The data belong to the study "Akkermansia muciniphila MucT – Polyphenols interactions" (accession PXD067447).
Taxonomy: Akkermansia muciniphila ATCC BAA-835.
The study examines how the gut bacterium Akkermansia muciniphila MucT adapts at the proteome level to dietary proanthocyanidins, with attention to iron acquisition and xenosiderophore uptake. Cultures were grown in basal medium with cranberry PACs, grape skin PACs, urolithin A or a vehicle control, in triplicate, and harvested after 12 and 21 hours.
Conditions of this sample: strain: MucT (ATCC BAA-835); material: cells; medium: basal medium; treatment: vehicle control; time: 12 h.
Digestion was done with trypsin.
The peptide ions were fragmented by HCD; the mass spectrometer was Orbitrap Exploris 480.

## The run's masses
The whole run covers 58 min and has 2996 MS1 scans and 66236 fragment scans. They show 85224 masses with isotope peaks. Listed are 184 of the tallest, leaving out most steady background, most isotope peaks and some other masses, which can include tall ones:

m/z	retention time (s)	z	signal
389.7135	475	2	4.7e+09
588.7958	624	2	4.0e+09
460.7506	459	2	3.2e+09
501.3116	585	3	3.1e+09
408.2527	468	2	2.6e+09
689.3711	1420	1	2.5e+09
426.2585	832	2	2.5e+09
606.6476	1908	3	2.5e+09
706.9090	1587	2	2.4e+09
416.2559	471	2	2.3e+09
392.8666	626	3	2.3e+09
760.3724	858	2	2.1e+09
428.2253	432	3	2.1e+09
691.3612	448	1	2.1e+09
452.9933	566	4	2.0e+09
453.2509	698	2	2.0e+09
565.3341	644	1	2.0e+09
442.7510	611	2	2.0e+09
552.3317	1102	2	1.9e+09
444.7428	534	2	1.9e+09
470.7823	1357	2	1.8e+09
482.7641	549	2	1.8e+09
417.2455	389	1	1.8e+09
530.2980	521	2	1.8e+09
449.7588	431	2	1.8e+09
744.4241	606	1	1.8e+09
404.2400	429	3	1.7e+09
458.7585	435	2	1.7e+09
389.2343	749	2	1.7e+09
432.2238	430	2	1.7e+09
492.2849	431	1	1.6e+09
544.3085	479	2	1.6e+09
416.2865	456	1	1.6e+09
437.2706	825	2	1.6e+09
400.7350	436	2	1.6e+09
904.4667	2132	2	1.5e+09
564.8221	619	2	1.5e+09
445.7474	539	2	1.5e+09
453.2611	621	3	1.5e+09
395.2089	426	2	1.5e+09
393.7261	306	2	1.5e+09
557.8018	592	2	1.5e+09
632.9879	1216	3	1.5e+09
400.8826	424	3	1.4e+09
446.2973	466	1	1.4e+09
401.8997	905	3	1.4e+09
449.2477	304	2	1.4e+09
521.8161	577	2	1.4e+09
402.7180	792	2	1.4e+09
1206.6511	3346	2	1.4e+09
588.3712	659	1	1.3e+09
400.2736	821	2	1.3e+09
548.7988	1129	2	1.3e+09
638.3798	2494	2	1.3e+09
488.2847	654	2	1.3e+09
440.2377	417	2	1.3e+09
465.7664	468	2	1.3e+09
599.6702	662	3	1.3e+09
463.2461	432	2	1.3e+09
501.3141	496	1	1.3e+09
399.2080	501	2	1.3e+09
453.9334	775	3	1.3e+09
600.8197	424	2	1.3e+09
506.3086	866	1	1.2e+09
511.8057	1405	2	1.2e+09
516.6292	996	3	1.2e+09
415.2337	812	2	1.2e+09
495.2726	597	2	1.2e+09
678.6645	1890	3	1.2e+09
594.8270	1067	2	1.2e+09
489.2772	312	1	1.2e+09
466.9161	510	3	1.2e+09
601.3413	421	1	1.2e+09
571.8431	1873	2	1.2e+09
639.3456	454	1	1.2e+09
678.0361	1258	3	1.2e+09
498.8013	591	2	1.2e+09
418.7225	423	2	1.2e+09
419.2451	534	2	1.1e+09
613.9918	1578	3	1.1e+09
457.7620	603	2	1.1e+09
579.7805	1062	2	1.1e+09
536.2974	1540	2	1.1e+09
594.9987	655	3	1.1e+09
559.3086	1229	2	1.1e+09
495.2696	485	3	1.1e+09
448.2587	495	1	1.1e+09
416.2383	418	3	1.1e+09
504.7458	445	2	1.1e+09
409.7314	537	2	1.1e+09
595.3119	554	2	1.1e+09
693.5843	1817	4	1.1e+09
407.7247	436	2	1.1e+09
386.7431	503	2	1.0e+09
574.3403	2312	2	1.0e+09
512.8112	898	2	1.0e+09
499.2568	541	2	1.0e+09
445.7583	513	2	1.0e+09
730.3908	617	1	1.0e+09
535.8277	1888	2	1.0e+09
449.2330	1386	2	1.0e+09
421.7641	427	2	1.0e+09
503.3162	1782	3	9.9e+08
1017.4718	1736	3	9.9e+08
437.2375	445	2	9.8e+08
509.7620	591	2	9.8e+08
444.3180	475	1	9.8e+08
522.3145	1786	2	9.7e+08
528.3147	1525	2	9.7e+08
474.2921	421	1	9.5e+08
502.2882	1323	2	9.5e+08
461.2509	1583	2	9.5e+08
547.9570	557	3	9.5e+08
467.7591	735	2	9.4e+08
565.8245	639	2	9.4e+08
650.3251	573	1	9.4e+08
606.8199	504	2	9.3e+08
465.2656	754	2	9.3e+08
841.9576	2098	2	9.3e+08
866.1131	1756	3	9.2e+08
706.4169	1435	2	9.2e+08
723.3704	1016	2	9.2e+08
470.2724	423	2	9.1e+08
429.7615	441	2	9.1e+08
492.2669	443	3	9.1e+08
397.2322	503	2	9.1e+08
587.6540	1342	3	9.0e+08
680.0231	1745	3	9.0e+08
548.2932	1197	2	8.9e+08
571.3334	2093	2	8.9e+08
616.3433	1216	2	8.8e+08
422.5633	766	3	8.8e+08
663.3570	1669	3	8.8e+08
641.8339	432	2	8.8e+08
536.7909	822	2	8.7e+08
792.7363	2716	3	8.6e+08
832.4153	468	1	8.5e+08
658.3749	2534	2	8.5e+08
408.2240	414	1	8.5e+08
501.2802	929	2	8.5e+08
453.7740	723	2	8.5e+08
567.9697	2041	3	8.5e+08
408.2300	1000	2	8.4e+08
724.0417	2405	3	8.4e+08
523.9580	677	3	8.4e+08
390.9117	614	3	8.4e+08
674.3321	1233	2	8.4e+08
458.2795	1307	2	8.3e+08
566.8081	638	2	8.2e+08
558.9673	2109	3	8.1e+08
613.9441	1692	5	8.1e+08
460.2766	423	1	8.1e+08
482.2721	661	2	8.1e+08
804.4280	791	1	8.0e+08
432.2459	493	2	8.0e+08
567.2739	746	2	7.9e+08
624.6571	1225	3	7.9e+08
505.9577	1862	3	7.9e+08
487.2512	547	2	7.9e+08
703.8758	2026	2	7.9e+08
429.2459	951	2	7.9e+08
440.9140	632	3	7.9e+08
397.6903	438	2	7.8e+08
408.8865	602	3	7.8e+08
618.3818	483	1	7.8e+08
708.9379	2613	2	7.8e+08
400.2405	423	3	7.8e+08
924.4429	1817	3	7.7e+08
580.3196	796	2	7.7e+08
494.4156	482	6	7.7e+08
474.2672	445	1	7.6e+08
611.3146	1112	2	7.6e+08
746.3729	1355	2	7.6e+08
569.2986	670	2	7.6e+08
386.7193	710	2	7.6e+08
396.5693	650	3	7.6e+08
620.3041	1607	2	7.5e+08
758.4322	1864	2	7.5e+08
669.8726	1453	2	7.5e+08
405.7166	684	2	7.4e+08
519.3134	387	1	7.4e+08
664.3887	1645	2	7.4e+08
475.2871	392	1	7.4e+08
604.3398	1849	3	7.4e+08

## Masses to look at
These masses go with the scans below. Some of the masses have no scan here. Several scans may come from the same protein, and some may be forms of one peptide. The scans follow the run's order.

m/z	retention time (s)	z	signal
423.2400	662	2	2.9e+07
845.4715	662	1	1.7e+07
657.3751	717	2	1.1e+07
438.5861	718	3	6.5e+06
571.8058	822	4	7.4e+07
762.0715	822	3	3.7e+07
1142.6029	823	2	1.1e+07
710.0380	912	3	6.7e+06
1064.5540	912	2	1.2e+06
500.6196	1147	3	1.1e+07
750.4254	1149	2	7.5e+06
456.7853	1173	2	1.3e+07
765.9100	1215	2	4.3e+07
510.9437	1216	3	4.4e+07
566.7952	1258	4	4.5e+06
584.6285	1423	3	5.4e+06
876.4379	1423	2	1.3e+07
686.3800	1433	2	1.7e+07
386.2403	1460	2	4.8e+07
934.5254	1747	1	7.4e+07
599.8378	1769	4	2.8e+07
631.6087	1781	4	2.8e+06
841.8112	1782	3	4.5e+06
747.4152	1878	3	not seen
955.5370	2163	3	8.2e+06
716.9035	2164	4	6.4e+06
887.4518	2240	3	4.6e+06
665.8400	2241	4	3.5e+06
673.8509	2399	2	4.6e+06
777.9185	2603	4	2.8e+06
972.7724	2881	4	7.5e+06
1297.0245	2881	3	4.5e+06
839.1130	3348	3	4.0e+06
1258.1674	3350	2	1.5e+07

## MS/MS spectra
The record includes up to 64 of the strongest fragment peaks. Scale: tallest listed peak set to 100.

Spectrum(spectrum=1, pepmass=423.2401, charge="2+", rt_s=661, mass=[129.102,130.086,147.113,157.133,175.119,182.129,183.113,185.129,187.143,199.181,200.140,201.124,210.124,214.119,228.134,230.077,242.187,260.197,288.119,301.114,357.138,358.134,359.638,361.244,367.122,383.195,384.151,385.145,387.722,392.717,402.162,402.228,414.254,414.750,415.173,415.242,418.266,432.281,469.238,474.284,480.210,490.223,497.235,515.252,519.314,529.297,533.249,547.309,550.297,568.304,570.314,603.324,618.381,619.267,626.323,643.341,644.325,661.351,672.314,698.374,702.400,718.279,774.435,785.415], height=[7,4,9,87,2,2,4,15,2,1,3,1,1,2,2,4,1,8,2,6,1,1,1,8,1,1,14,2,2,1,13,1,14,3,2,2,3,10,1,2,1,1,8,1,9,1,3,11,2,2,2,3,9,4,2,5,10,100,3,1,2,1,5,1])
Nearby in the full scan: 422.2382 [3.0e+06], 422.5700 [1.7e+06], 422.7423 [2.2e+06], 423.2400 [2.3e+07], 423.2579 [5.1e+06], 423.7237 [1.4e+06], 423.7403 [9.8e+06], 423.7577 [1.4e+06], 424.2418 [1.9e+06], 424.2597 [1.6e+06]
Assignments: 147.113 y1 +K, 260.197 y2 +I, 361.244 y3 +T, 432.281 y4 +A, 547.309 y5 +D, 661.351 y6 +N, 774.435 y7 +I, 387.722 y7++, 185.129 b2 +AI, 129.102 y1-H2O, 130.086 y1-NH3, 242.187 y2-H2O, 529.297 y5-H2O, 643.341 y6-H2O, 644.325 y6-NH3, 157.133 a2, 200.140 internal IN-CO, 228.134 internal IN, 230.077 internal ND, 288.119 internal DAT, 301.114 internal NDA, 402.162 internal NDAT
Top hit: AINDATIK
ID confidence: confident
Protein: Band 7 protein (Amuc_0578, B2UPD8)

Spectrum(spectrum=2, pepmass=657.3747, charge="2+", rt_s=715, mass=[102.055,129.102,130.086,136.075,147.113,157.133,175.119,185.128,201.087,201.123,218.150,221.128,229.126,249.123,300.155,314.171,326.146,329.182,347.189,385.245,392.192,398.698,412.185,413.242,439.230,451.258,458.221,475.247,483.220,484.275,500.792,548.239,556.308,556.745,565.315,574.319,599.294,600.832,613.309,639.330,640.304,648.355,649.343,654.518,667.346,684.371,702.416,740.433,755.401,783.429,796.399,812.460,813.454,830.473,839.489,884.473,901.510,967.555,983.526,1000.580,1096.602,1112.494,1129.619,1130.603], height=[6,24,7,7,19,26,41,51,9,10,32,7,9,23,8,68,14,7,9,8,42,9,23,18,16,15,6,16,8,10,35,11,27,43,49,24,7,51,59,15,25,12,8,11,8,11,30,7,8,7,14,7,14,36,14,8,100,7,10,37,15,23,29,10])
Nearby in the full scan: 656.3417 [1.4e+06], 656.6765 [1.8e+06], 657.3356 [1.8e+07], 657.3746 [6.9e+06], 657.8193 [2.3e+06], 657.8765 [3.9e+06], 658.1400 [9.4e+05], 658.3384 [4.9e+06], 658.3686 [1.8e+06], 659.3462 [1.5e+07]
Assignments: 147.113 y1 +K, 218.150 y2 +A, 347.189 y3 +E, 475.247 y4 +Q, 574.319 y5 +V, 702.416 y6 +K, 830.473 y7 +Q, 901.510 y8 +A, 451.258 y8++, 1000.580 y9 +V, 500.792 y9++, 1129.619 y10 +E, 565.315 y10++, 600.832 y11++ +A, 185.128 b2 +LA, 314.171 b3 +E, 413.242 b4 +V, 484.275 b5 +A, 740.433 b7 +QK, 839.489 b8 +V, 967.555 b9 +Q, 1096.602 b10 +E, 129.102 y1-H2O, 130.086 y1-NH3, 201.123 y2-NH3, 329.182 y3-H2O, 458.221 y4-NH3, 556.308 y5-H2O, 812.460 y7-H2O, 813.454 y7-NH3, 884.473 y8-NH3, 157.133 a2, 385.245 a4, 201.087 internal AE, 300.155 internal AEV, 102.055 immonium E
Top hit: LAEVAQKVQEAK
ID confidence: confident
Protein: Band 7 protein (Amuc_0578, B2UPD8)

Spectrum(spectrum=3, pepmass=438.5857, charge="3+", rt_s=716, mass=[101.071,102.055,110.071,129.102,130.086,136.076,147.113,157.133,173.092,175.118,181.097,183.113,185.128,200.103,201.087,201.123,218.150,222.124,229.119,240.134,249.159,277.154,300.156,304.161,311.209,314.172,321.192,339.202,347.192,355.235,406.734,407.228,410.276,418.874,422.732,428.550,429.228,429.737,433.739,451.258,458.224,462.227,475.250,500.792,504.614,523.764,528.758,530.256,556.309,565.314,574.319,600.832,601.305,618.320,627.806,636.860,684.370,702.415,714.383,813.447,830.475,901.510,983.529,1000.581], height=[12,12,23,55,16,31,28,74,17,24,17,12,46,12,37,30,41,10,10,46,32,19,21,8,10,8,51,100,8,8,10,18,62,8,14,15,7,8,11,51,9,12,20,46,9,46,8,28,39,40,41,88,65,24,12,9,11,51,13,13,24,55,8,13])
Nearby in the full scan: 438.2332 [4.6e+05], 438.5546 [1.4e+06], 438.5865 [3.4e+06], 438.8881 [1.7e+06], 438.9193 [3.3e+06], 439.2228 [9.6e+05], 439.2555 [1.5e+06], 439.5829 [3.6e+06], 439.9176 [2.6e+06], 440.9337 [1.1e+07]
Same neutral mass as scan 2, at another charge and at about the same time. Recurring here: scan 2's y6, y7, y8, y8++, y9, y9++, y10++ and y11++.
Assignments: 147.113 y1 +K, 218.150 y2 +A, 347.192 y3 +E, 475.250 y4 +Q, 574.319 y5 +V, 702.415 y6 +K, 830.475 y7 +Q, 901.510 y8 +A, 451.258 y8++, 1000.581 y9 +V, 500.792 y9++, 565.314 y10++ +E, 600.832 y11++ +A, 185.128 b2 +LA, 314.172 b3 +E, 129.102 y1-H2O, 130.086 y1-NH3, 201.123 y2-NH3, 458.224 y4-NH3, 556.309 y5-H2O, 813.447 y7-NH3, 406.734 y7-H2O++, 407.228 y7-NH3++, 157.133 a2, 173.092 internal AE-CO, 200.103 internal AQ, 201.087 internal AE, 229.119 internal EV, 300.156 internal AEV, 101.071 immonium Q, 102.055 immonium E
Top hit: LAEVAQKVQEAK
ID confidence: confident
Protein: Band 7 protein (Amuc_0578, B2UPD8)

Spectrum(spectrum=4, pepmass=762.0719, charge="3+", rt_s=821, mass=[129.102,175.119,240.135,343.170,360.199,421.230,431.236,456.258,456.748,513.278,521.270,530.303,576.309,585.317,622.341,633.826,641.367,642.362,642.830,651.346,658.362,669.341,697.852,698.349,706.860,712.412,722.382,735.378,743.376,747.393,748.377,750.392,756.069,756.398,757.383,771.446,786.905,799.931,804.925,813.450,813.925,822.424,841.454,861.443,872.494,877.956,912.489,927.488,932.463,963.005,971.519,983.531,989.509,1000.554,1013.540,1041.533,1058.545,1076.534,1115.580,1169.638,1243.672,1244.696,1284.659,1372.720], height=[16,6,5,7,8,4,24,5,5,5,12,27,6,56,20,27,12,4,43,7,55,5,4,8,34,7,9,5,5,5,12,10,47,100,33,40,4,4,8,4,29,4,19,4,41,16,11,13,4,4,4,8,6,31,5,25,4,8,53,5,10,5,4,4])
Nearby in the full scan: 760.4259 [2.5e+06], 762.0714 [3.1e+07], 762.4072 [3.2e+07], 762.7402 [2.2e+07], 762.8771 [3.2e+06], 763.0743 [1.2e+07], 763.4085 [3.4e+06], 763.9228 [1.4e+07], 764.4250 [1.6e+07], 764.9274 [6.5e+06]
Assignments: 175.119 y1 +R, 360.199 y3 +NA, 431.236 y4 +A, 530.303 y5 +V, 658.362 y6 +Q, 771.446 y7 +I, 872.494 y8 +T, 1000.554 y9 +Q, 1115.580 y10 +D, 1243.672 y11 +K, 622.341 y11++, 1372.720 y12 +E, 722.382 y13++ +A, 786.905 y14++ +E, 822.424 y15++ +A, 971.519 y18++ +IGK, 343.170 b3 +RGE, 456.258 b4 +I, 513.278 b5 +G, 641.367 b6 +K, 712.412 b7 +A, 841.454 b8 +E, 421.230 b8++, 912.489 b9 +A, 456.748 b9++, 1041.533 b10 +E, 521.270 b10++, 585.317 b11++ +K, 1284.659 b12 +D, 642.830 b12++, 706.860 b13++ +Q, 757.383 b14++ +T, 813.925 b15++ +I, 877.956 b16++ +Q, 927.488 b17++ +V, 963.005 b18++ +A, 983.531 y9-NH3, 576.309 b11-H2O++, 633.826 b12-H2O++, 697.852 b13-H2O++, 698.349 b13-NH3++, 748.377 b14-H2O++, 804.925 b15-H2O++, 1013.540 a10, 756.069 precursor-H2O+++, 756.398 precursor-NH3+++
Top hit: RGEIGKAEAEKDQTIQVANAR
ID confidence: confident
Protein: Band 7 protein (Amuc_0578, B2UPD8)

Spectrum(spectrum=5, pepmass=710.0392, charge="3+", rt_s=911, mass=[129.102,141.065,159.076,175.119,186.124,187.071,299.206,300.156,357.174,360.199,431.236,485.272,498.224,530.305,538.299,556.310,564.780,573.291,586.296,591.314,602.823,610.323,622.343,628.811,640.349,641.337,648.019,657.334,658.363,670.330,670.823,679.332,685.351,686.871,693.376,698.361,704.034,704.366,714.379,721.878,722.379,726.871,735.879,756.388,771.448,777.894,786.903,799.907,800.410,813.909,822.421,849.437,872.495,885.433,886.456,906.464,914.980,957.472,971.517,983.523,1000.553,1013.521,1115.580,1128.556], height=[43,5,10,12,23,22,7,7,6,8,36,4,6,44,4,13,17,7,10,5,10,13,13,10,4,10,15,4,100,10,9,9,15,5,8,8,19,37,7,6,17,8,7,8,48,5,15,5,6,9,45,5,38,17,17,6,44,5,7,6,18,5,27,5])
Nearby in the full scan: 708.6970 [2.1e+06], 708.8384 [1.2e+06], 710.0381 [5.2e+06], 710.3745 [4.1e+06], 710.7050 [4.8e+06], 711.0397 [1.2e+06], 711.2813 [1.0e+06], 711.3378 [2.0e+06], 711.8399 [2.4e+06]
Compared with scan 4, the neutral mass is about 156.10 Da lighter. Shared peaks include that scan's y8, y9, y10, y11++, y13++, y14++, y15++ and y18++. Shifted by that mass: scan 4's b3 to 187.071 (b2 here), b4 to 300.156 (b3 here), b5 to 357.174 (b4 here), b6 to 485.272 (b5 here), b7 to 556.310 (b6 here).
Assignments: 175.119 y1 +R, 360.199 y3 +NA, 431.236 y4 +A, 530.305 y5 +V, 658.363 y6 +Q, 771.448 y7 +I, 872.495 y8 +T, 1000.553 y9 +Q, 1115.580 y10 +D, 622.343 y11++ +K, 722.379 y13++ +AE, 786.903 y14++ +E, 822.421 y15++ +A, 914.980 y17++ +GK, 610.323 y17+++, 971.517 y18++ +I, 648.019 y18+++, 187.071 b2 +GE, 300.156 b3 +I, 357.174 b4 +G, 485.272 b5 +K, 556.310 b6 +A, 685.351 b7 +E, 756.388 b8 +A, 885.433 b9 +E, 1013.521 b10 +K, 1128.556 b11 +D, 564.780 b11++, 628.811 b12++ +Q, 679.332 b13++ +T, 735.879 b14++ +I, 799.907 b15++ +Q, 849.437 b16++ +V, 641.337 y6-NH3, 983.523 y9-NH3, 777.894 y14-H2O++, 813.909 y15-NH3++, 906.464 y17-NH3++, 538.299 b6-H2O, 670.330 b13-H2O++, 670.823 b13-NH3++, 726.871 b14-H2O++, 159.076 a2, 704.034 precursor-H2O+++, 704.366 precursor-NH3+++, 186.124 internal GK, 299.206 internal IGK, 800.410 b15++ M+1
Top hit: GEIGKAEAEKDQTIQVANAR
ID confidence: confident
Protein: Band 7 protein (Amuc_0578, B2UPD8)

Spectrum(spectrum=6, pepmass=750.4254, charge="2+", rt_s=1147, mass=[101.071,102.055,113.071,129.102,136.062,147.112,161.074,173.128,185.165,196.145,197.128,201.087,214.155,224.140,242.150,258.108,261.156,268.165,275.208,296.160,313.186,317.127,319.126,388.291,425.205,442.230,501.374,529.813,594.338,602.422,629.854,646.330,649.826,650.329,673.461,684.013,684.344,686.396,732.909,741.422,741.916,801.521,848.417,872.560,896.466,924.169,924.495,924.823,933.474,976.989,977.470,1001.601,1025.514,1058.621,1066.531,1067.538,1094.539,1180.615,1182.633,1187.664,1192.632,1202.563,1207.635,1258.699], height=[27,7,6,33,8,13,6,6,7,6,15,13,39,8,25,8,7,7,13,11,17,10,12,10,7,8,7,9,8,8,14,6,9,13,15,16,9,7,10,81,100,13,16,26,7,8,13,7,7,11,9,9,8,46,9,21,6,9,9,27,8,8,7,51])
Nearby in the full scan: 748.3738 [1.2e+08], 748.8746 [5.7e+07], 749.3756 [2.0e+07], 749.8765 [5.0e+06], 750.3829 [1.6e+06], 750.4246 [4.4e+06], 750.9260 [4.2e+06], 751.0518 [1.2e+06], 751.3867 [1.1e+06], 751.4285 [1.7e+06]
Assignments: 147.112 y1 +K, 275.208 y2 +K, 388.291 y3 +L, 501.374 y4 +L, 602.422 y5 +T, 673.461 y6 +A, 801.521 y7 +Q, 872.560 y8 +A, 1001.601 y9 +E, 1058.621 y10 +G, 529.813 y10++, 1187.664 y11 +E, 594.338 y11++, 1258.699 y12 +A, 629.854 y12++, 686.396 y13++ +L, 242.150 b2 +QL, 313.186 b3 +A, 442.230 b4 +E, 129.102 y1-H2O, 224.140 b2-H2O, 296.160 b3-NH3, 425.205 b4-NH3, 1094.539 b11-H2O, 1207.635 b12-H2O, 101.071 a1, 214.155 a2, 741.422 precursor-H2O++, 741.916 precursor-NH3++, 201.087 internal AE, 258.108 internal AEG, 102.055 immonium E
Top hit: QLAEGEAQATLLKK
ID confidence: confident
Protein: Band 7 protein (Amuc_0578, B2UPD8)

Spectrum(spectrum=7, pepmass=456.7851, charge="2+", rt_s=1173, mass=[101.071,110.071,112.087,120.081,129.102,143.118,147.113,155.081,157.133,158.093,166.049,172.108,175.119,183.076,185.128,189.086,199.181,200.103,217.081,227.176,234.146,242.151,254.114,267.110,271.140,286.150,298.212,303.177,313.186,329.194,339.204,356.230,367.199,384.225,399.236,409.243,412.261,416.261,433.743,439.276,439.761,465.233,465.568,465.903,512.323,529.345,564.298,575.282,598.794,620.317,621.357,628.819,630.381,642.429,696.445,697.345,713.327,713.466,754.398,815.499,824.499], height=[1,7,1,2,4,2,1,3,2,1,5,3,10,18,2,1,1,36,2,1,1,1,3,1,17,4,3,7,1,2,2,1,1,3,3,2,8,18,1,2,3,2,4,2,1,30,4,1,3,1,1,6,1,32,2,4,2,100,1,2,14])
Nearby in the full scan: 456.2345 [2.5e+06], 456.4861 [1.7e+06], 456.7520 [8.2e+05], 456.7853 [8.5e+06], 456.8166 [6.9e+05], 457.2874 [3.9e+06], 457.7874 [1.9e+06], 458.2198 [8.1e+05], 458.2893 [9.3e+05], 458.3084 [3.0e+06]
Assignments: 175.119 y1 +R, 303.177 y2 +Q, 416.261 y3 +I, 529.345 y4 +L, 642.429 y5 +L, 713.466 y6 +A, 200.103 b2 +AQ, 271.140 b3 +A, 384.225 b4 +L, 158.093 y1-NH3, 286.150 y2-NH3, 399.236 y3-NH3, 512.323 y4-NH3, 696.445 y6-NH3, 824.499 y7-NH3, 183.076 b2-NH3, 254.114 b3-NH3, 367.199 b4-NH3, 172.108 a2, 356.230 a4, 157.133 internal AL-CO, 185.128 internal AL, 199.181 internal LL-CO, 227.176 internal LL, 242.151 internal IQ, 298.212 internal ALL, 313.186 internal QAL, 101.071 immonium Q, 112.087 immonium R-NH3
Top hit: AQALLIQR
ID confidence: confident
Protein: Band 7 protein (Amuc_0578, B2UPD8)

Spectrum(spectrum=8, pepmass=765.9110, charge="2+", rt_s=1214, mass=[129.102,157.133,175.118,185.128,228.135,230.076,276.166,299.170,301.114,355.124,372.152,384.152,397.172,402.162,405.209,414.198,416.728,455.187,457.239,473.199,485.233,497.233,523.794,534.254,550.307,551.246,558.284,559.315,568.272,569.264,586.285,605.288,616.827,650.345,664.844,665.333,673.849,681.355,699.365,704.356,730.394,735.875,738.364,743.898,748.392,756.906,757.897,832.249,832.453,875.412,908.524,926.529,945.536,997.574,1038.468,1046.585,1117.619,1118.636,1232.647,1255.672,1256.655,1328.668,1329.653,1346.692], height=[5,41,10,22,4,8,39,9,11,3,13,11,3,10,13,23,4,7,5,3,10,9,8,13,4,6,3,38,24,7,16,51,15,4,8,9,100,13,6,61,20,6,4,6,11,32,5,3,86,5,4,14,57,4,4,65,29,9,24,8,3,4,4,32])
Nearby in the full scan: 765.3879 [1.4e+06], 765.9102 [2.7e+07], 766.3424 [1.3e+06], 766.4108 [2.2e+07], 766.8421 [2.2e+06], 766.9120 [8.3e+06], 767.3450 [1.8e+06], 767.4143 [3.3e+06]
Relative to scan 1, this peptide measures about 685.34 Da heavier. The peaks in common include scan 1's b2. Shifted by that mass: that scan's y1 to 832.453 (y7 here), y2 to 945.536 (y8 here), y3 to 1046.585 (y9 here), y4 to 1117.619 (y10 here), y5 to 1232.647 (y11 here).
Assignments: 175.118 y1 +R, 276.166 y2 +T, 405.209 y3 +E, 534.254 y4 +E, 605.288 y5 +A, 704.356 y6 +V, 832.453 y7 +K, 416.728 y7++, 945.536 y8 +I, 1046.585 y9 +T, 523.794 y9++, 1117.619 y10 +A, 559.315 y10++, 1232.647 y11 +D, 616.827 y11++, 1346.692 y12 +N, 673.849 y12++, 730.394 y13++ +I, 185.128 b2 +AI, 299.170 b3 +N, 414.198 b4 +D, 485.233 b5 +A, 586.285 b6 +T, 699.365 b7 +I, 926.529 b9 +KV, 997.574 b10 +A, 550.307 y10-H2O++, 1328.668 y12-H2O, 1329.653 y12-NH3, 664.844 y12-H2O++, 665.333 y12-NH3++, 397.172 b4-NH3, 568.272 b6-H2O, 681.355 b7-H2O, 908.524 b9-H2O, 157.133 a2, 457.239 a5, 558.284 a6, 756.906 precursor-H2O++, 228.135 internal IN, 230.076 internal ND, 301.114 internal NDA, 402.162 internal NDAT
Top hit: AINDATIKVAEETR
ID confidence: confident
Protein: Band 7 protein (Amuc_0578, B2UPD8)

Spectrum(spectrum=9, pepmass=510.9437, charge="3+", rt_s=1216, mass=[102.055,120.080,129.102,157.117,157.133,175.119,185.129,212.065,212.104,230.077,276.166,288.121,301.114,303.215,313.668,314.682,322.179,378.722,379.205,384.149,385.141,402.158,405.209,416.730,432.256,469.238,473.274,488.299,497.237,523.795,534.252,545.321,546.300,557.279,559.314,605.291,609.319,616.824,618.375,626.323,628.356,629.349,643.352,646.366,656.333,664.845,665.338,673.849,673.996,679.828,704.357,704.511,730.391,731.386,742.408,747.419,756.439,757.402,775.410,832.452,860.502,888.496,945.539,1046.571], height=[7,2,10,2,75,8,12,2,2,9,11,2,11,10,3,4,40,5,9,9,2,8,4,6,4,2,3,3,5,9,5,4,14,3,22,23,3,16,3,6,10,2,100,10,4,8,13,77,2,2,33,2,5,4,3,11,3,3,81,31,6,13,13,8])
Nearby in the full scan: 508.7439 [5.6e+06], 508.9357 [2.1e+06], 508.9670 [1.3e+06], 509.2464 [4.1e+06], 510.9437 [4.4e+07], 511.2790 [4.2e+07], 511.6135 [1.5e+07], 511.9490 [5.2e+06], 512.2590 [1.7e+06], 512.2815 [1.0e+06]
The same neutral mass as scan 8, in a different charge state and at about the same time. The peaks in common include scan 8's y7, y7++, y8, y9++, y10++, y11++, y12++ and y13++.
Assignments: 175.119 y1 +R, 276.166 y2 +T, 405.209 y3 +E, 534.252 y4 +E, 605.291 y5 +A, 704.357 y6 +V, 832.452 y7 +K, 416.730 y7++, 945.539 y8 +I, 473.274 y8++, 523.795 y9++ +T, 559.314 y10++ +A, 616.824 y11++ +D, 673.849 y12++ +N, 730.391 y13++ +I, 185.129 b2 +AI, 664.845 y12-H2O++, 665.338 y12-NH3++, 157.133 a2, 230.077 internal ND, 288.121 internal DAT, 301.114 internal NDA, 102.055 immonium E
Top hit: AINDATIKVAEETR
ID confidence: confident
Protein: Band 7 protein (Amuc_0578, B2UPD8)
Probable second peptide in the scan: ARLFGTEIPNEKR/3 at m/z 510.95, with 303.215 y2, 432.256 y3, 488.299 b4, 545.321 b5, 546.300 y4, 643.352 y5, 646.366 b6, 756.439 y6, 775.410 b7, 888.496 b8

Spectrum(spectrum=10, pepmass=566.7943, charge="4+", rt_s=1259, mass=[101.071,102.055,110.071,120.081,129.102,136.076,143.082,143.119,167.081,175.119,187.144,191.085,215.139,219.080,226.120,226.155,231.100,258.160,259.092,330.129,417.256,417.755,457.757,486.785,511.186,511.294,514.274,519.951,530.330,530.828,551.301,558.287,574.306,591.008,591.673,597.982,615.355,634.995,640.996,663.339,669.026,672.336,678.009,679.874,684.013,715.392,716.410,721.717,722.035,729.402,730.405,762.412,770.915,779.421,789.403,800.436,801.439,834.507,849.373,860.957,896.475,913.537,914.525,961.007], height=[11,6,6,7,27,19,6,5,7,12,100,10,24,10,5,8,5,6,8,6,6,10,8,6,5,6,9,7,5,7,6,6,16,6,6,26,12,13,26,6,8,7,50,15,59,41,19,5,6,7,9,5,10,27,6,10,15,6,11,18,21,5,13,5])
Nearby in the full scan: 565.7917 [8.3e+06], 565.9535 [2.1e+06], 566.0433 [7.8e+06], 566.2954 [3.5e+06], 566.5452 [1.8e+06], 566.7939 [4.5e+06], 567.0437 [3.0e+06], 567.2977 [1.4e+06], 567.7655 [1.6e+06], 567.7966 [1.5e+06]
Assignments: 175.119 y1 +R, 258.160 y6+++, 486.785 y8++ +AE, 551.301 y9++ +E, 615.355 y10++ +K, 679.874 y11++ +E, 715.392 y12++ +A, 779.421 y13++ +Q, 519.951 y13+++, 860.957 y14++ +Y, 574.306 y14+++, 896.475 y15++ +A, 597.982 y15+++, 961.007 y16++ +E, 640.996 y16+++, 684.013 y17+++ +E, 721.717 y18+++ +L, 215.139 b2 +TL, 514.274 y4-NH3, 770.915 y13-NH3++, 187.144 a2, 231.100 internal EE-CO, 259.092 internal EE, 330.129 internal EEA, 101.071 immonium Q, 102.055 immonium E, 136.076 immonium Y
Top hit: TLEEAYQAEKEAELKRAER
ID confidence: confident
Protein: Band 7 protein (Amuc_0578, B2UPD8)

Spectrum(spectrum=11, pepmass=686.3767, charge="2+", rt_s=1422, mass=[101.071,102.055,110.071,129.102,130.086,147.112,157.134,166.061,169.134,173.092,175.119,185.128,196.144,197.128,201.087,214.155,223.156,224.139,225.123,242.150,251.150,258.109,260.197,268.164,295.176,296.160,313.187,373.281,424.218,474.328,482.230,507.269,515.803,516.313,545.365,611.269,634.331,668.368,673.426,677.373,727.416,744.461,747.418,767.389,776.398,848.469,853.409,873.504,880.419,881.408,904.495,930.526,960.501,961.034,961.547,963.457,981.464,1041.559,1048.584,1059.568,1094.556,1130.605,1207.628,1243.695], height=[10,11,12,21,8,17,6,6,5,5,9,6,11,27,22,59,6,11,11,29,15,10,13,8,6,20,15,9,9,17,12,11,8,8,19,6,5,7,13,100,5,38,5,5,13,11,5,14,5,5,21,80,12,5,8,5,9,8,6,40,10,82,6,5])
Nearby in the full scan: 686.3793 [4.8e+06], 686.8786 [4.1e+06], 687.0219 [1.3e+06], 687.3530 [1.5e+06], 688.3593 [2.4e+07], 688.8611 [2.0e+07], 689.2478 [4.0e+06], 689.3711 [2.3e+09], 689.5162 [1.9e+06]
Against scan 6, this peptide measures about 128.10 Da lighter. Recurring here: that scan's b2, b3 and y1. Moved by the same mass: that scan's y3 to 260.197 (y2 here), y4 to 373.281 (y3 here), y5 to 474.328 (y4 here), y6 to 545.365 (y5 here), y7 to 673.426 (y6 here).
Assignments: 147.112 y1 +K, 260.197 y2 +L, 373.281 y3 +L, 474.328 y4 +T, 545.365 y5 +A, 673.426 y6 +Q, 744.461 y7 +A, 873.504 y8 +E, 930.526 y9 +G, 1059.568 y10 +E, 1130.605 y11 +A, 1243.695 y12 +L, 242.150 b2 +QL, 313.187 b3 +A, 129.102 y1-H2O, 130.086 y1-NH3, 1041.559 y10-H2O, 224.139 b2-H2O, 225.123 b2-NH3, 295.176 b3-H2O, 296.160 b3-NH3, 424.218 b4-H2O, 482.230 b5-NH3, 611.269 b6-NH3, 880.419 b9-H2O, 881.408 b9-NH3, 981.464 b10-H2O, 1094.556 b11-H2O, 1207.628 b12-H2O, 101.071 a1, 214.155 a2, 677.373 precursor-H2O++, 157.134 internal LA-CO, 173.092 internal AT, 185.128 internal LA, 201.087 internal AE, 258.109 internal AEG, 102.055 immonium E
Top hit: QLAEGEAQATLLK
ID confidence: confident
Protein: Band 7 protein (Amuc_0578, B2UPD8)
Probable second peptide in the scan: IHAGQPYNESLTLEKMAR/3 at m/z 686.68, with 175.119 y1, 251.150 b2, 507.269 b5, 634.331 y5, 747.418 y6, 767.389 b7, 848.469 y7, 961.547 y8, 1048.584 y9

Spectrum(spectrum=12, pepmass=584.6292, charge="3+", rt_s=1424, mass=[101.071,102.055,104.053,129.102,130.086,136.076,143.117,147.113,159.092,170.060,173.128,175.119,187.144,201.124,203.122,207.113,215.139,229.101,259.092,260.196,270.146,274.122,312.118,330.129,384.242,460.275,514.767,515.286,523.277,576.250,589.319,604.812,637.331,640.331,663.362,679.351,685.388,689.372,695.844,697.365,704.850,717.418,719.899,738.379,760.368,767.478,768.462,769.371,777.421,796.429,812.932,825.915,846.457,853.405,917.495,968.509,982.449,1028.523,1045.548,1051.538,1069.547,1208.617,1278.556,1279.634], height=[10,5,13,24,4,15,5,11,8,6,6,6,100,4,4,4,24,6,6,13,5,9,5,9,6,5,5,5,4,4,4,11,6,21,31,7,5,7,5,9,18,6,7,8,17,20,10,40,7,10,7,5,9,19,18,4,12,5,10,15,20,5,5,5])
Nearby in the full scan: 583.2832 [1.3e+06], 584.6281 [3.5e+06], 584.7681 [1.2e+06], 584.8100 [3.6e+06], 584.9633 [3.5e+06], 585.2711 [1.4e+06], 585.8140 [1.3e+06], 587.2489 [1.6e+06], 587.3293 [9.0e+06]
Compared with scan 10, the neutral mass is about 512.28 Da lighter. Shared peaks include that scan's b2. Shifted by that mass, divided by the ion's charge: scan 10's y13++ to 523.277 (y9++ here), y14++ to 604.812 (y10++ here), y15++ to 640.331 (y11++ here), y16++ to 704.850 (y12++ here).
Assignments: 147.113 y1 +K, 260.196 y2 +L, 460.275 y4 +AE, 589.319 y5 +E, 717.418 y6 +K, 846.457 y7 +E, 917.495 y8 +A, 1045.548 y9 +Q, 523.277 y9++, 1208.617 y10 +Y, 604.812 y10++, 640.331 y11++ +A, 704.850 y12++ +E, 769.371 y13++ +E, 825.915 y14++ +L, 215.139 b2 +TL, 129.102 y1-H2O, 130.086 y1-NH3, 1028.523 y9-NH3, 514.767 y9-NH3++, 695.844 y12-H2O++, 760.368 y13-H2O++, 187.144 a2, 259.092 internal EE, 312.118 internal EEA-H2O, 330.129 internal EEA, 101.071 immonium Q, 102.055 immonium E, 136.076 immonium Y
Top hit: TLEEAYQAEKEAELK
ID confidence: confident
Protein: Band 7 protein (Amuc_0578, B2UPD8)
Probable second peptide in the scan: WEDTGLYER/2 at m/z 584.77, with 175.119 y1, 637.331 y5, 738.379 y6, 853.405 y7, 982.449 y8

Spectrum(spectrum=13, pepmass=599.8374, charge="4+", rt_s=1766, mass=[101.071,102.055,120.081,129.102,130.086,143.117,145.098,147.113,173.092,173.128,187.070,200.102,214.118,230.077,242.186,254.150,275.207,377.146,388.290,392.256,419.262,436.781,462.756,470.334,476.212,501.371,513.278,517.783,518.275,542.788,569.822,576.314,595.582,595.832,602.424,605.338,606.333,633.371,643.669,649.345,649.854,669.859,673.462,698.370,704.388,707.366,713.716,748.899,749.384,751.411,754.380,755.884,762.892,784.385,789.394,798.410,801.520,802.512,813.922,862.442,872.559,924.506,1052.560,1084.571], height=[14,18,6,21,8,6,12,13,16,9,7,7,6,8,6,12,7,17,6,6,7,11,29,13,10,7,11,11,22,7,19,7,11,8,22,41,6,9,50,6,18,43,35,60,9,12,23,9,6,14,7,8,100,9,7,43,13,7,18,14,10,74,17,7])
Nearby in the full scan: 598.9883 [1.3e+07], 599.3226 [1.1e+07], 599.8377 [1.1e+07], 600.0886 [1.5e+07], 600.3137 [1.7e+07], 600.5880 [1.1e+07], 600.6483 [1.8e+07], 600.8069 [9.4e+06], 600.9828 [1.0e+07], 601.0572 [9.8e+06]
Against scan 6, this peptide measures about 896.48 Da heavier. Recurring here: scan 6's y1, y2, y3, y4, y5, y6, y7 and y8.
Assignments: 147.113 y1 +K, 275.207 y2 +K, 388.290 y3 +L, 501.371 y4 +L, 602.424 y5 +T, 673.462 y6 +A, 801.520 y7 +Q, 872.559 y8 +A, 436.781 y8++, 513.278 b9++, 569.822 b10++ +L, 605.338 b11++ +A, 669.859 b12++ +E, 698.370 b13++ +G, 762.892 b14++ +E, 798.410 b15++ +A, 862.442 b16++ +Q, 129.102 y1-H2O, 130.086 y1-NH3, 392.256 y7-H2O++, 754.380 b14-NH3++, 1052.560 b20-H2O++, 595.582 precursor-NH3++++, 145.098 internal AT-CO, 173.092 internal AT, 187.070 internal EG, 200.102 internal AQ, 242.186 internal LK, 101.071 immonium Q, 102.055 immonium E, 595.832 precursor-NH3++++ M+1
Top hit: RAEAEAIRQLAEGEAQATLLKK
ID confidence: confident
Protein: Band 7 protein (Amuc_0578, B2UPD8)

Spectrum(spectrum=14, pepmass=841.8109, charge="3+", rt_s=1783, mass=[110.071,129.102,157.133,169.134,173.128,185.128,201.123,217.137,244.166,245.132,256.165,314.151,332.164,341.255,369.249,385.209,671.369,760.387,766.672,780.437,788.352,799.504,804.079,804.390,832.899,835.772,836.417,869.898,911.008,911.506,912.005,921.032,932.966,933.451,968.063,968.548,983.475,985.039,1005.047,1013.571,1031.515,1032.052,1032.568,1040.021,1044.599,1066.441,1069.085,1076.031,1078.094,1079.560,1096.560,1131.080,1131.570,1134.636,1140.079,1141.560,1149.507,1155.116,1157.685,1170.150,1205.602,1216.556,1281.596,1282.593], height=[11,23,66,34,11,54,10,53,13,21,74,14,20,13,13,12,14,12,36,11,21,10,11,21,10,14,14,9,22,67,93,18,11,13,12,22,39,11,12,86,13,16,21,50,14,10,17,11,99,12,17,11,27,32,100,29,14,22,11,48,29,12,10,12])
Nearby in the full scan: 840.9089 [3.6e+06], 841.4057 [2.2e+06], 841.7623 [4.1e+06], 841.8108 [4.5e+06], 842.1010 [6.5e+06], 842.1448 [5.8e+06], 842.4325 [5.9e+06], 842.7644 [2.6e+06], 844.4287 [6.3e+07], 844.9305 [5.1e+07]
Assignments: 244.166 y4++, 1044.599 y10, 1157.685 y11 +I, 921.032 y17++, 985.039 y18++ +Q, 1013.571 y19++ +G, 1078.094 y20++ +E, 1134.636 y21++ +I, 1170.150 y22++ +A, 780.437 y22+++, 185.128 b2 +AI, 256.165 b3 +A, 369.249 b4 +I, 129.102 y1-H2O, 1005.047 y19-NH3++, 1069.085 y20-H2O++, 157.133 a2, 341.255 a4
Top hit: AIAIEGQNEAQIKIAESAAKLQVK
ID confidence: fairly confident
Protein: Band 7 protein (Amuc_0578, B2UPD8)

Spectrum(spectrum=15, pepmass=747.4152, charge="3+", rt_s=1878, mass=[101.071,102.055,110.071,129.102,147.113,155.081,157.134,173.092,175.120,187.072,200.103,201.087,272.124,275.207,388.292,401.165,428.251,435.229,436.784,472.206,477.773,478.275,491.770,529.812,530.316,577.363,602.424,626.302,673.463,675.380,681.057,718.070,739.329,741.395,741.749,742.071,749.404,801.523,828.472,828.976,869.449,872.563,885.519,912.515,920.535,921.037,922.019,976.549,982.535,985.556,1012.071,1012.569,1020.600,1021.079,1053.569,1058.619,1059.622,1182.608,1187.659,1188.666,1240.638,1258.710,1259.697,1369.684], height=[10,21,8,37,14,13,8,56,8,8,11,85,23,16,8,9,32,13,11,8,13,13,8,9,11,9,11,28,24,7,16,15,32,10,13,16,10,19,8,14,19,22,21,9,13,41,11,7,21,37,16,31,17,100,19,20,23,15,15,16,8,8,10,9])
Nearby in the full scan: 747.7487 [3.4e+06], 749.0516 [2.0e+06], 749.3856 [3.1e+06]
Compared with scan 13, this peptide measures about 156.10 Da lighter. The peaks in common include that scan's y1, y2, y3, y5, y6, y7, y8 and y8++. Shifted by that mass, divided by the ion's charge: scan 13's b9++ to 435.229 (b8++ here), b10++ to 491.770 (b9++ here).
Assignments: 147.113 y1 +K, 275.207 y2 +K, 388.292 y3 +L, 602.424 y5 +TL, 673.463 y6 +A, 801.523 y7 +Q, 872.563 y8 +A, 436.784 y8++, 1058.619 y10 +GE, 529.812 y10++, 1187.659 y11 +E, 1258.710 y12 +A, 828.472 y15++ +RQL, 920.535 y17++ +AI, 201.087 b2 +AE, 272.124 b3 +A, 401.165 b4 +E, 472.206 b5 +A, 741.395 b7 +IR, 869.449 b8 +Q, 435.229 b8++, 982.535 b9 +L, 491.770 b9++, 1053.569 b10 +A, 1182.608 b11 +E, 129.102 y1-H2O, 976.549 y18-NH3++, 1012.071 y19-NH3++, 173.092 a2, 741.749 precursor-NH3+++, 187.072 internal EG, 200.103 internal AQ, 101.071 immonium Q, 102.055 immonium E, 530.316 y10++ M+1, 828.976 y15++ M+1, 1012.569 y19-NH3++ M+1, 1059.622 y10 M+1, 1188.666 y11 M+1
Top hit: AEAEAIRQLAEGEAQATLLKK
ID confidence: confident
Protein: Band 7 protein (Amuc_0578, B2UPD8)

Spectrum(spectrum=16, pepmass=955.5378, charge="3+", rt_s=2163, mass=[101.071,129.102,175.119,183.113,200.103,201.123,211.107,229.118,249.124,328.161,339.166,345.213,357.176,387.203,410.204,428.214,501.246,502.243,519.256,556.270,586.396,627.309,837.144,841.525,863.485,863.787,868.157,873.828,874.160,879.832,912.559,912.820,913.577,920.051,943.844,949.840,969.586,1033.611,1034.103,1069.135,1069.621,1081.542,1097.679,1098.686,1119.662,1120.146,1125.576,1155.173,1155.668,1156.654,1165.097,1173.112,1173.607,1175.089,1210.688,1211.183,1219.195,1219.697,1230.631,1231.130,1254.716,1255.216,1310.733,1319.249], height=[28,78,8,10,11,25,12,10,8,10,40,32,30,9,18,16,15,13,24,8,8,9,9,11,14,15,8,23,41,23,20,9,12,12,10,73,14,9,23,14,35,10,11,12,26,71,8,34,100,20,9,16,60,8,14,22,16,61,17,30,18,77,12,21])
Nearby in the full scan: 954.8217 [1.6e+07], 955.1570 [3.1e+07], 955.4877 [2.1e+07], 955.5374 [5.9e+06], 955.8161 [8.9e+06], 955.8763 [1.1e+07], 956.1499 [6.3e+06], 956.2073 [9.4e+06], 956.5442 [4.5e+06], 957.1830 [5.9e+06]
Assignments: 175.119 y1 +R, 841.525 y7, 912.559 y8 +A, 1097.679 y10 +GK, 1033.611 y18++, 1069.135 y19++ +A, 1119.662 y20++ +T, 1155.173 y21++ +A, 1219.195 y22++ +Q, 1254.716 y23++ +A, 229.118 b2 +EV, 357.176 b3 +Q, 428.214 b4 +A, 556.270 b5 +Q, 627.309 b6 +A, 1210.688 y22-NH3++, 211.107 b2-H2O, 339.166 b3-H2O, 410.204 b4-H2O, 201.123 a2, 328.161 internal QAQ, 101.071 immonium Q, 1211.183 y22-NH3++ M+1
Top hit: EVQAQATAEVLKLEQEGKAQALLIQR
ID confidence: fairly confident
Protein: Band 7 protein (Amuc_0578, B2UPD8)
Probable second peptide in the scan: EFKNPSLDMVETDEEAVVKDLKPTK/3 at m/z 954.82, with 345.213 y3, 519.256 b4, 586.396 y5, 1098.686 y10

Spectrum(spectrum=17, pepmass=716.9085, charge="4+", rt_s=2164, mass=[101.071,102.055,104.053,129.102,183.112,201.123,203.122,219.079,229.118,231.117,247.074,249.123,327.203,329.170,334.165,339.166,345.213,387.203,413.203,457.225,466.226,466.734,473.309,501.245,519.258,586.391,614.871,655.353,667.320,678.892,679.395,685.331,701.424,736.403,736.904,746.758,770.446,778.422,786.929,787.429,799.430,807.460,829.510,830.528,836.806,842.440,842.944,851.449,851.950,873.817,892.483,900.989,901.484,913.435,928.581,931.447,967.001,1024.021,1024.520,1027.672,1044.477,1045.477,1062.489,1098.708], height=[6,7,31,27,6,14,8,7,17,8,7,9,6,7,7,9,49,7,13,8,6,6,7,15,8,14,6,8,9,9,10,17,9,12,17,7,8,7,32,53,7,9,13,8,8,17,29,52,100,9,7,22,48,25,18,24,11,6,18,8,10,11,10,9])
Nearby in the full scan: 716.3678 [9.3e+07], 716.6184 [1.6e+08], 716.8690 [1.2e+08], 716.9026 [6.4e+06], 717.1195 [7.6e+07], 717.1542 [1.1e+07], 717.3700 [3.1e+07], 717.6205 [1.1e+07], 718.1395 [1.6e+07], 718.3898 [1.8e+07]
Assignments: 746.758 y20+++, 770.446 y21+++ +A, 836.806 y23+++ +AQ, 229.118 b2 +EV, 339.166 b3-H2O, 102.055 a1, 201.123 a2, 101.071 immonium Q
Top hit: EVQAQATAEVLKLEQEGKAQALLIQR
ID confidence: tentative
Alternative assignments: KIELPHGQPLLLTDTVGFIRNLPHR (doubtful)
Protein: Band 7 protein (Amuc_0578, B2UPD8), if the peptide is right
Probable second peptide in the scan: EFKNPSLDMVETDEEAVVKDLKPTK/4 at m/z 716.37, with 345.213 y3, 473.309 y4, 519.258 b4, 586.391 y5, 701.424 y6, 829.510 y7, 928.581 y8, 931.447 b8, 1062.489 b9

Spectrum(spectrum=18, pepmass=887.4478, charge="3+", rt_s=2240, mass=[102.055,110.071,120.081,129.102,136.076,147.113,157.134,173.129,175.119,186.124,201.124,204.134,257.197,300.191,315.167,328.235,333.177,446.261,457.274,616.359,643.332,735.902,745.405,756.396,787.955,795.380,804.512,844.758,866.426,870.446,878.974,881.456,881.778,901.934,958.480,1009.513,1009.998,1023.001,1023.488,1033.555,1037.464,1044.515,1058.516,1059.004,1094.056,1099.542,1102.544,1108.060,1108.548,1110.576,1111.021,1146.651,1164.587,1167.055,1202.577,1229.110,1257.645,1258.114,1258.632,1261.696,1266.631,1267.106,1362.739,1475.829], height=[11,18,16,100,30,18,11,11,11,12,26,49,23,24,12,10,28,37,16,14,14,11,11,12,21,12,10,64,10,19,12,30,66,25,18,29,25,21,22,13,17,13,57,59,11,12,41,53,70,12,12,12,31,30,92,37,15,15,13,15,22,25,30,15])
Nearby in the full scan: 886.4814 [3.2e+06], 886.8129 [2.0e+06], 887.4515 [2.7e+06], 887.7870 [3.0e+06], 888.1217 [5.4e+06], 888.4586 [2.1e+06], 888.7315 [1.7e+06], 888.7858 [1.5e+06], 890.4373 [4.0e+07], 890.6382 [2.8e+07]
Assignments: 147.113 y1 +K, 204.134 y2 +G, 333.177 y3 +E, 446.261 y4 +L, 616.359 y6 +AV, 745.405 y7 +E, 1257.645 y13, 735.902 y15++ +GR, 1009.513 y20++, 1102.544 y22++ +GE, 1167.055 y23++ +E, 1202.577 y24++ +A, 1266.631 y25++ +K, 844.758 y25+++, 257.197 b2 +KK, 129.102 b2++, 328.235 b3 +A, 457.274 b4 +E, 643.332 b6 +GE, 795.380 b15++, 866.426 b17++ +AA, 901.934 b18++ +A, 958.480 b19++ +I, 1023.001 b20++ +E, 1058.516 b21++ +A, 1108.060 b22++ +V, 1164.587 b23++ +L, 1229.110 b24++ +E, 186.124 y2-H2O, 315.167 y3-H2O, 1258.114 y25-NH3++, 1099.542 b22-NH3++, 881.456 precursor-H2O+++, 881.778 precursor-NH3+++, 102.055 immonium E
Top hit: KKAEGEGMEMVGRGEAAAIEAVLEGK
ID confidence: fairly confident
Protein: Band 7 protein (Amuc_0578, B2UPD8)
Probable second peptide in the scan: TVVITDINDFRLGLAK/2 at m/z 888.01, with 201.124 b2, 300.191 b3, 804.512 y7, 1261.696 y11, 1362.739 y12, 1475.829 y13

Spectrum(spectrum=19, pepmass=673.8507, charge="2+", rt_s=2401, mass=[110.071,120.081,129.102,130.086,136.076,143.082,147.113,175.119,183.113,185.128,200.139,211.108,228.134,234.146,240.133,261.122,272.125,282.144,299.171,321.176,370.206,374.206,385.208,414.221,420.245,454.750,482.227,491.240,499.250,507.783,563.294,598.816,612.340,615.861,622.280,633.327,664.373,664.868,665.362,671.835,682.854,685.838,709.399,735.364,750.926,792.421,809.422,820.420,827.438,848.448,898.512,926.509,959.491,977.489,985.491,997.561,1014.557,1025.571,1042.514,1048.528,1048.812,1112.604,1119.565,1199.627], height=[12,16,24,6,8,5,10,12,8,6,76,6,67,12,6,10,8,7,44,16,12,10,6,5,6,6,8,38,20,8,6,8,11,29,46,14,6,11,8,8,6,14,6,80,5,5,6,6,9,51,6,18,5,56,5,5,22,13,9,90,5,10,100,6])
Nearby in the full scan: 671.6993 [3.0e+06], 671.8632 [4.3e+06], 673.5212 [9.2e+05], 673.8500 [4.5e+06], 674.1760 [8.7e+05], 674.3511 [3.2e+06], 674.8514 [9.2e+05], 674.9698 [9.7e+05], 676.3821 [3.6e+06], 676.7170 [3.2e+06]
Assignments: 175.119 y1 +R, 491.240 y4 +GQM, 622.280 y5 +M, 735.364 y6 +I, 848.448 y7 +I, 977.489 y8 +E, 1048.528 y9 +A, 1119.565 y10 +A, 228.134 b2 +NL, 299.171 b3 +A, 370.206 b4 +A, 499.250 b5 +E, 612.340 b6 +I, 211.108 b2-NH3, 282.144 b3-NH3, 482.227 b5-NH3, 200.139 a2, 143.082 internal AA, 185.128 internal LA, 272.125 internal AAE, 385.208 internal LAAE
Top hit: NLAAEIIMGQMR
ID confidence: confident
Protein: Band 7 protein (Amuc_0578, B2UPD8)

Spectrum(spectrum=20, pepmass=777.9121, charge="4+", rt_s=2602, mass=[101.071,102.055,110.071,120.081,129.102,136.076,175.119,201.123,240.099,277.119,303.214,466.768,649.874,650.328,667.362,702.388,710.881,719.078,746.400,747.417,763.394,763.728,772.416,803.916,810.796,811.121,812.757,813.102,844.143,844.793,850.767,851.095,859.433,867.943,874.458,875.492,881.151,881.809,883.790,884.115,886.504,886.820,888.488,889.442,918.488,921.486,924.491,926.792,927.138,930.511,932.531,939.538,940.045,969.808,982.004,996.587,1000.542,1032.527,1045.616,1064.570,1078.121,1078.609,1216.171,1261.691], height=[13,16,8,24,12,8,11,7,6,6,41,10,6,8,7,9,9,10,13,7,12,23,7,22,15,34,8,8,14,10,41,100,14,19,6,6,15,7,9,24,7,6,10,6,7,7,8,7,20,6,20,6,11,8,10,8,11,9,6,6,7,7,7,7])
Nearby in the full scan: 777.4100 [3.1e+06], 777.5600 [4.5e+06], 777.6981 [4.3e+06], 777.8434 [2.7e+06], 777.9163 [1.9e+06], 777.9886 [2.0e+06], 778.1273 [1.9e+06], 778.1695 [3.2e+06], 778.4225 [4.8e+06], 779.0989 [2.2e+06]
Assignments: 175.119 y1 +R, 702.388 y7, 886.504 y9 +AL, 1000.542 y10 +N, 667.362 y13++ +GYI, 710.881 y14++ +S, 746.400 y15++ +A, 803.916 y16++ +D, 867.943 y17++ +Q, 924.491 y18++ +I, 982.004 y19++ +D, 1032.527 y20++ +T, 932.531 b9, 466.768 b9++, 1045.616 b10 +I, 1261.691 b12 +TD, 859.433 y17-NH3++, 129.102 a2, 101.071 immonium Q, 102.055 immonium E, 110.071 immonium H, 136.076 immonium Y
Top hit: VGLHLINANITDIQDASGYINALGKEAAAR
ID confidence: fairly confident
Protein: Band 7 protein (Amuc_0578, B2UPD8)

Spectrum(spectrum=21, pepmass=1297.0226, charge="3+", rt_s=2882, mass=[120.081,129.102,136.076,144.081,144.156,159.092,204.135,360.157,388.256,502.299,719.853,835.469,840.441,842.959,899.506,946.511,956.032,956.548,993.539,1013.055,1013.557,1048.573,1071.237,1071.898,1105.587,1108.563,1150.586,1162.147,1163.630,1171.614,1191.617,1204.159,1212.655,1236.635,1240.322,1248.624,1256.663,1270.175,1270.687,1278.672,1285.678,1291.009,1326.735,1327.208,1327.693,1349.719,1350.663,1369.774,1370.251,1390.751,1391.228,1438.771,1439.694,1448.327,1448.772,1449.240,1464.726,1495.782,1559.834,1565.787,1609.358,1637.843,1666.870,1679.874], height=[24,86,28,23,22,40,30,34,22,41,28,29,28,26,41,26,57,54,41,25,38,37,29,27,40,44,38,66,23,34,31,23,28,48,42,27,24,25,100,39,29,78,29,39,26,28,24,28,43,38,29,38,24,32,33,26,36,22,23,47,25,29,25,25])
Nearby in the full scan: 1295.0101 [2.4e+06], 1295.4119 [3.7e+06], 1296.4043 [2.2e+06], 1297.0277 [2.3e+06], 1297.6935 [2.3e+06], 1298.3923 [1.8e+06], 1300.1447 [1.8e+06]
Assignments: 204.135 y2 +GK, 388.256 y4 +AL, 502.299 y5 +N, 835.469 y8 +GYI, 993.539 y10 +AS, 1108.563 y11 +D, 1236.635 y12 +Q, 1349.719 y13 +I, 1464.726 y14 +D, 1565.787 y15 +T, 1171.614 y22++, 1256.663 y24++ +GL, 1370.251 y26++ +KV, 1438.771 y27++ +H, 1559.834 y29++ +EL, 1609.358 y30++ +V, 1666.870 y31++ +D, 1240.322 y35+++, 1150.586 b11, 1278.672 b12 +K, 842.959 b16++, 899.506 b17++ +L, 956.032 b18++ +I, 1013.055 b19++ +N, 1048.573 b20++ +A, 1270.687 b24++, 1327.208 b25++ +I, 1391.228 b26++ +Q, 1448.772 b27++ +D, 1637.843 b31++, 129.102 y1-H2O, 1204.159 b23-H2O++, 1291.009 precursor-H2O+++, 136.076 immonium Y, 1013.557 b19++ M+1
Top hit: GITEGVDVELHKVGLHLINAN[+0.9840]ITDIQDASGYINALGK
ID confidence: tentative
Alternative assignments: GITEGVDVELHKVGLHLIN[+0.9840]ANITDIQDASGYINALGK (tentative)
Protein: Band 7 protein (Amuc_0578, B2UPD8)

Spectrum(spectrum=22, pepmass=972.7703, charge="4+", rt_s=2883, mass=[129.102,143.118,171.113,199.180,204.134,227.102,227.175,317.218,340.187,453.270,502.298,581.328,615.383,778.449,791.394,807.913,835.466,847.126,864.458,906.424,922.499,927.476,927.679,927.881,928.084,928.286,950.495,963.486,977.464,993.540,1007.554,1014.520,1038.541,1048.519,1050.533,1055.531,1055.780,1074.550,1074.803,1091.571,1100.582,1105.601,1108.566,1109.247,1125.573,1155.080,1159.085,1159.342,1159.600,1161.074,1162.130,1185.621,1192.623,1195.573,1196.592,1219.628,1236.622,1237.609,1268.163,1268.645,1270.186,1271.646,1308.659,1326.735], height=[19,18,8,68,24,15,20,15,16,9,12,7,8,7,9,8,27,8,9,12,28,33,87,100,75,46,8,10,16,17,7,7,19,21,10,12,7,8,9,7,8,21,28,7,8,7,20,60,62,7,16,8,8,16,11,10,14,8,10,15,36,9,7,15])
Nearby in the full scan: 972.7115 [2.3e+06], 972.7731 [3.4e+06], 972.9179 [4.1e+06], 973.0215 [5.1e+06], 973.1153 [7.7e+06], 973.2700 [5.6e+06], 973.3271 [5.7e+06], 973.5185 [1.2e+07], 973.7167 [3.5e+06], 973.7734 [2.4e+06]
Assignments: 204.134 y2 +GK, 317.218 y3 +L, 502.298 y5 +NA, 615.383 y6 +I, 778.449 y7 +Y, 835.466 y8 +G, 922.499 y9 +S, 993.540 y10 +A, 1108.566 y11 +D, 1236.622 y12 +Q, 171.113 b2 +GI, 1105.601 b21++, 1162.130 b22++ +I, 1270.186 b24++ +TD, 847.126 b24+++, 1326.735 b25++ +I, 129.102 y1-H2O, 143.118 a2
Top hit: GITEGVDVELHKVGLHLINANITDIQDASGYINALGK
ID confidence: fairly confident
Protein: Band 7 protein (Amuc_0578, B2UPD8)

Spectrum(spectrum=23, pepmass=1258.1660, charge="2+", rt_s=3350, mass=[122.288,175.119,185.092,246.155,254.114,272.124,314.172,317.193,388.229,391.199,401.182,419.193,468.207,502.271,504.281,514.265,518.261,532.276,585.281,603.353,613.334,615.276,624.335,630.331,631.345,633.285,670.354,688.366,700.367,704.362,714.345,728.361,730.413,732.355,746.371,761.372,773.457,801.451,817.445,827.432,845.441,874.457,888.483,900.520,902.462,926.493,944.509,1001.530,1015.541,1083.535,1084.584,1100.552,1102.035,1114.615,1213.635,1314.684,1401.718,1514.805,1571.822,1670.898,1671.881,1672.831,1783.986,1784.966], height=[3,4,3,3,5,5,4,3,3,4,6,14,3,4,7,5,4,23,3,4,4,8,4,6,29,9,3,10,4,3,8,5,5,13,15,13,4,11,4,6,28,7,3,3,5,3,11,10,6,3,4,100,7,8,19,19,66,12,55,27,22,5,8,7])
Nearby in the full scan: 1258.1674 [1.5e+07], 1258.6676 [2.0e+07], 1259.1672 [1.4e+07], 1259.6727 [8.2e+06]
Assignments: 175.119 y1 +R, 246.155 y2 +A, 317.193 y3 +A, 388.229 y4 +A, 502.271 y5 +N, 630.331 y6 +Q, 761.372 y7 +M, 874.457 y8 +I, 1100.552 y10 +PE, 1213.635 y11 +L, 1314.684 y12 +T, 1401.718 y13 +S, 1514.805 y14 +I, 1571.822 y15 +G, 1670.898 y16 +V, 1783.986 y17 +I, 314.172 b3 +VDV, 732.355 b7, 845.441 b8 +I, 944.509 b9 +V, 1001.530 b10 +G, 1114.615 b11 +I, 1083.535 y10-NH3, 714.345 b7-H2O, 827.432 b8-H2O, 926.493 b9-H2O, 704.362 a7, 817.445 a8, 185.092 internal PS, 254.114 internal PSS-H2O, 272.124 internal PSS, 419.193 internal PSSF, 532.276 internal PSSFI, 631.345 internal PSSFIV
Top hit: VDVPSSFIVGISTLPEIMQNAAAR
ID confidence: confident
Protein: Band 7 protein (Amuc_0578, B2UPD8)

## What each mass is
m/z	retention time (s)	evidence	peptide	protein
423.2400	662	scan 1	AINDATIK	Band 7 protein (B2UPD8)
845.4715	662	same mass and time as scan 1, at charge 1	AINDATIK	Band 7 protein (B2UPD8)
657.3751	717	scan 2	LAEVAQKVQEAK	Band 7 protein (B2UPD8)
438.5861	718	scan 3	LAEVAQKVQEAK	Band 7 protein (B2UPD8)
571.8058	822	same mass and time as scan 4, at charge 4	RGEIGKAEAEKDQTIQVANAR	Band 7 protein (B2UPD8)
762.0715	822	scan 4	RGEIGKAEAEKDQTIQVANAR	Band 7 protein (B2UPD8)
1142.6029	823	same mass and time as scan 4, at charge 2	RGEIGKAEAEKDQTIQVANAR	Band 7 protein (B2UPD8)
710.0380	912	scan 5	GEIGKAEAEKDQTIQVANAR	Band 7 protein (B2UPD8)
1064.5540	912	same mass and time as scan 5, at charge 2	GEIGKAEAEKDQTIQVANAR	Band 7 protein (B2UPD8)
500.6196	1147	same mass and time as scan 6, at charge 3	QLAEGEAQATLLKK	Band 7 protein (B2UPD8)
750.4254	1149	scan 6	QLAEGEAQATLLKK	Band 7 protein (B2UPD8)
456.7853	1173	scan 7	AQALLIQR	Band 7 protein (B2UPD8)
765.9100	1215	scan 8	AINDATIKVAEETR	Band 7 protein (B2UPD8)
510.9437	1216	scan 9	AINDATIKVAEETR	Band 7 protein (B2UPD8)
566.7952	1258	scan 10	TLEEAYQAEKEAELKRAER	Band 7 protein (B2UPD8)
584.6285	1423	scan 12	TLEEAYQAEKEAELK	Band 7 protein (B2UPD8)
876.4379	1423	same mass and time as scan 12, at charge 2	TLEEAYQAEKEAELK	Band 7 protein (B2UPD8)
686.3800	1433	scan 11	QLAEGEAQATLLK	Band 7 protein (B2UPD8)
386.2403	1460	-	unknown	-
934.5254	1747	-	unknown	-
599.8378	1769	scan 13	RAEAEAIRQLAEGEAQATLLKK	Band 7 protein (B2UPD8)
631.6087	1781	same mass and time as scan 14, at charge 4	AIAIEGQNEAQIKIAESAAKLQVK	Band 7 protein (B2UPD8)
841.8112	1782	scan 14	AIAIEGQNEAQIKIAESAAKLQVK	Band 7 protein (B2UPD8)
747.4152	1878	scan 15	AEAEAIRQLAEGEAQATLLKK	Band 7 protein (B2UPD8)
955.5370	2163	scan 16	EVQAQATAEVLKLEQEGKAQALLIQR	Band 7 protein (B2UPD8)
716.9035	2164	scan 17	EVQAQATAEVLKLEQEGKAQALLIQR (uncertain)	Band 7 protein (B2UPD8), if the peptide is right
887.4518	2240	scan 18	KKAEGEGMEMVGRGEAAAIEAVLEGK	Band 7 protein (B2UPD8)
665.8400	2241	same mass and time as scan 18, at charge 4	KKAEGEGMEMVGRGEAAAIEAVLEGK	Band 7 protein (B2UPD8)
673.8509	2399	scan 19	NLAAEIIMGQMR	Band 7 protein (B2UPD8)
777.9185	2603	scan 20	VGLHLINANITDIQDASGYINALGKEAAAR	Band 7 protein (B2UPD8)
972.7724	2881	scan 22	GITEGVDVELHKVGLHLINANITDIQDASGYINALGK	Band 7 protein (B2UPD8)
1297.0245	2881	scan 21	GITEGVDVELHKVGLHLINAN[+0.9840]ITDIQDASGYINALGK (site uncertain)	Band 7 protein (B2UPD8)
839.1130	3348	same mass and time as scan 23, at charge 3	VDVPSSFIVGISTLPEIMQNAAAR	Band 7 protein (B2UPD8)
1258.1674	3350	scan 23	VDVPSSFIVGISTLPEIMQNAAAR	Band 7 protein (B2UPD8)

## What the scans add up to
- Scans 1, 2, 3, 4, 5, 6, 7, 8, 9, 10, 11, 12, 13, 14, 15, 16, 18, 19, 20, 21, 22 and 23: 19 peptides of Band 7 protein (Amuc_0578, B2UPD8). These scans cover residues 88-111, 122-133, 154-254, 261-291 and 312-384 of its 500 residues. Scan 17 may belong here too.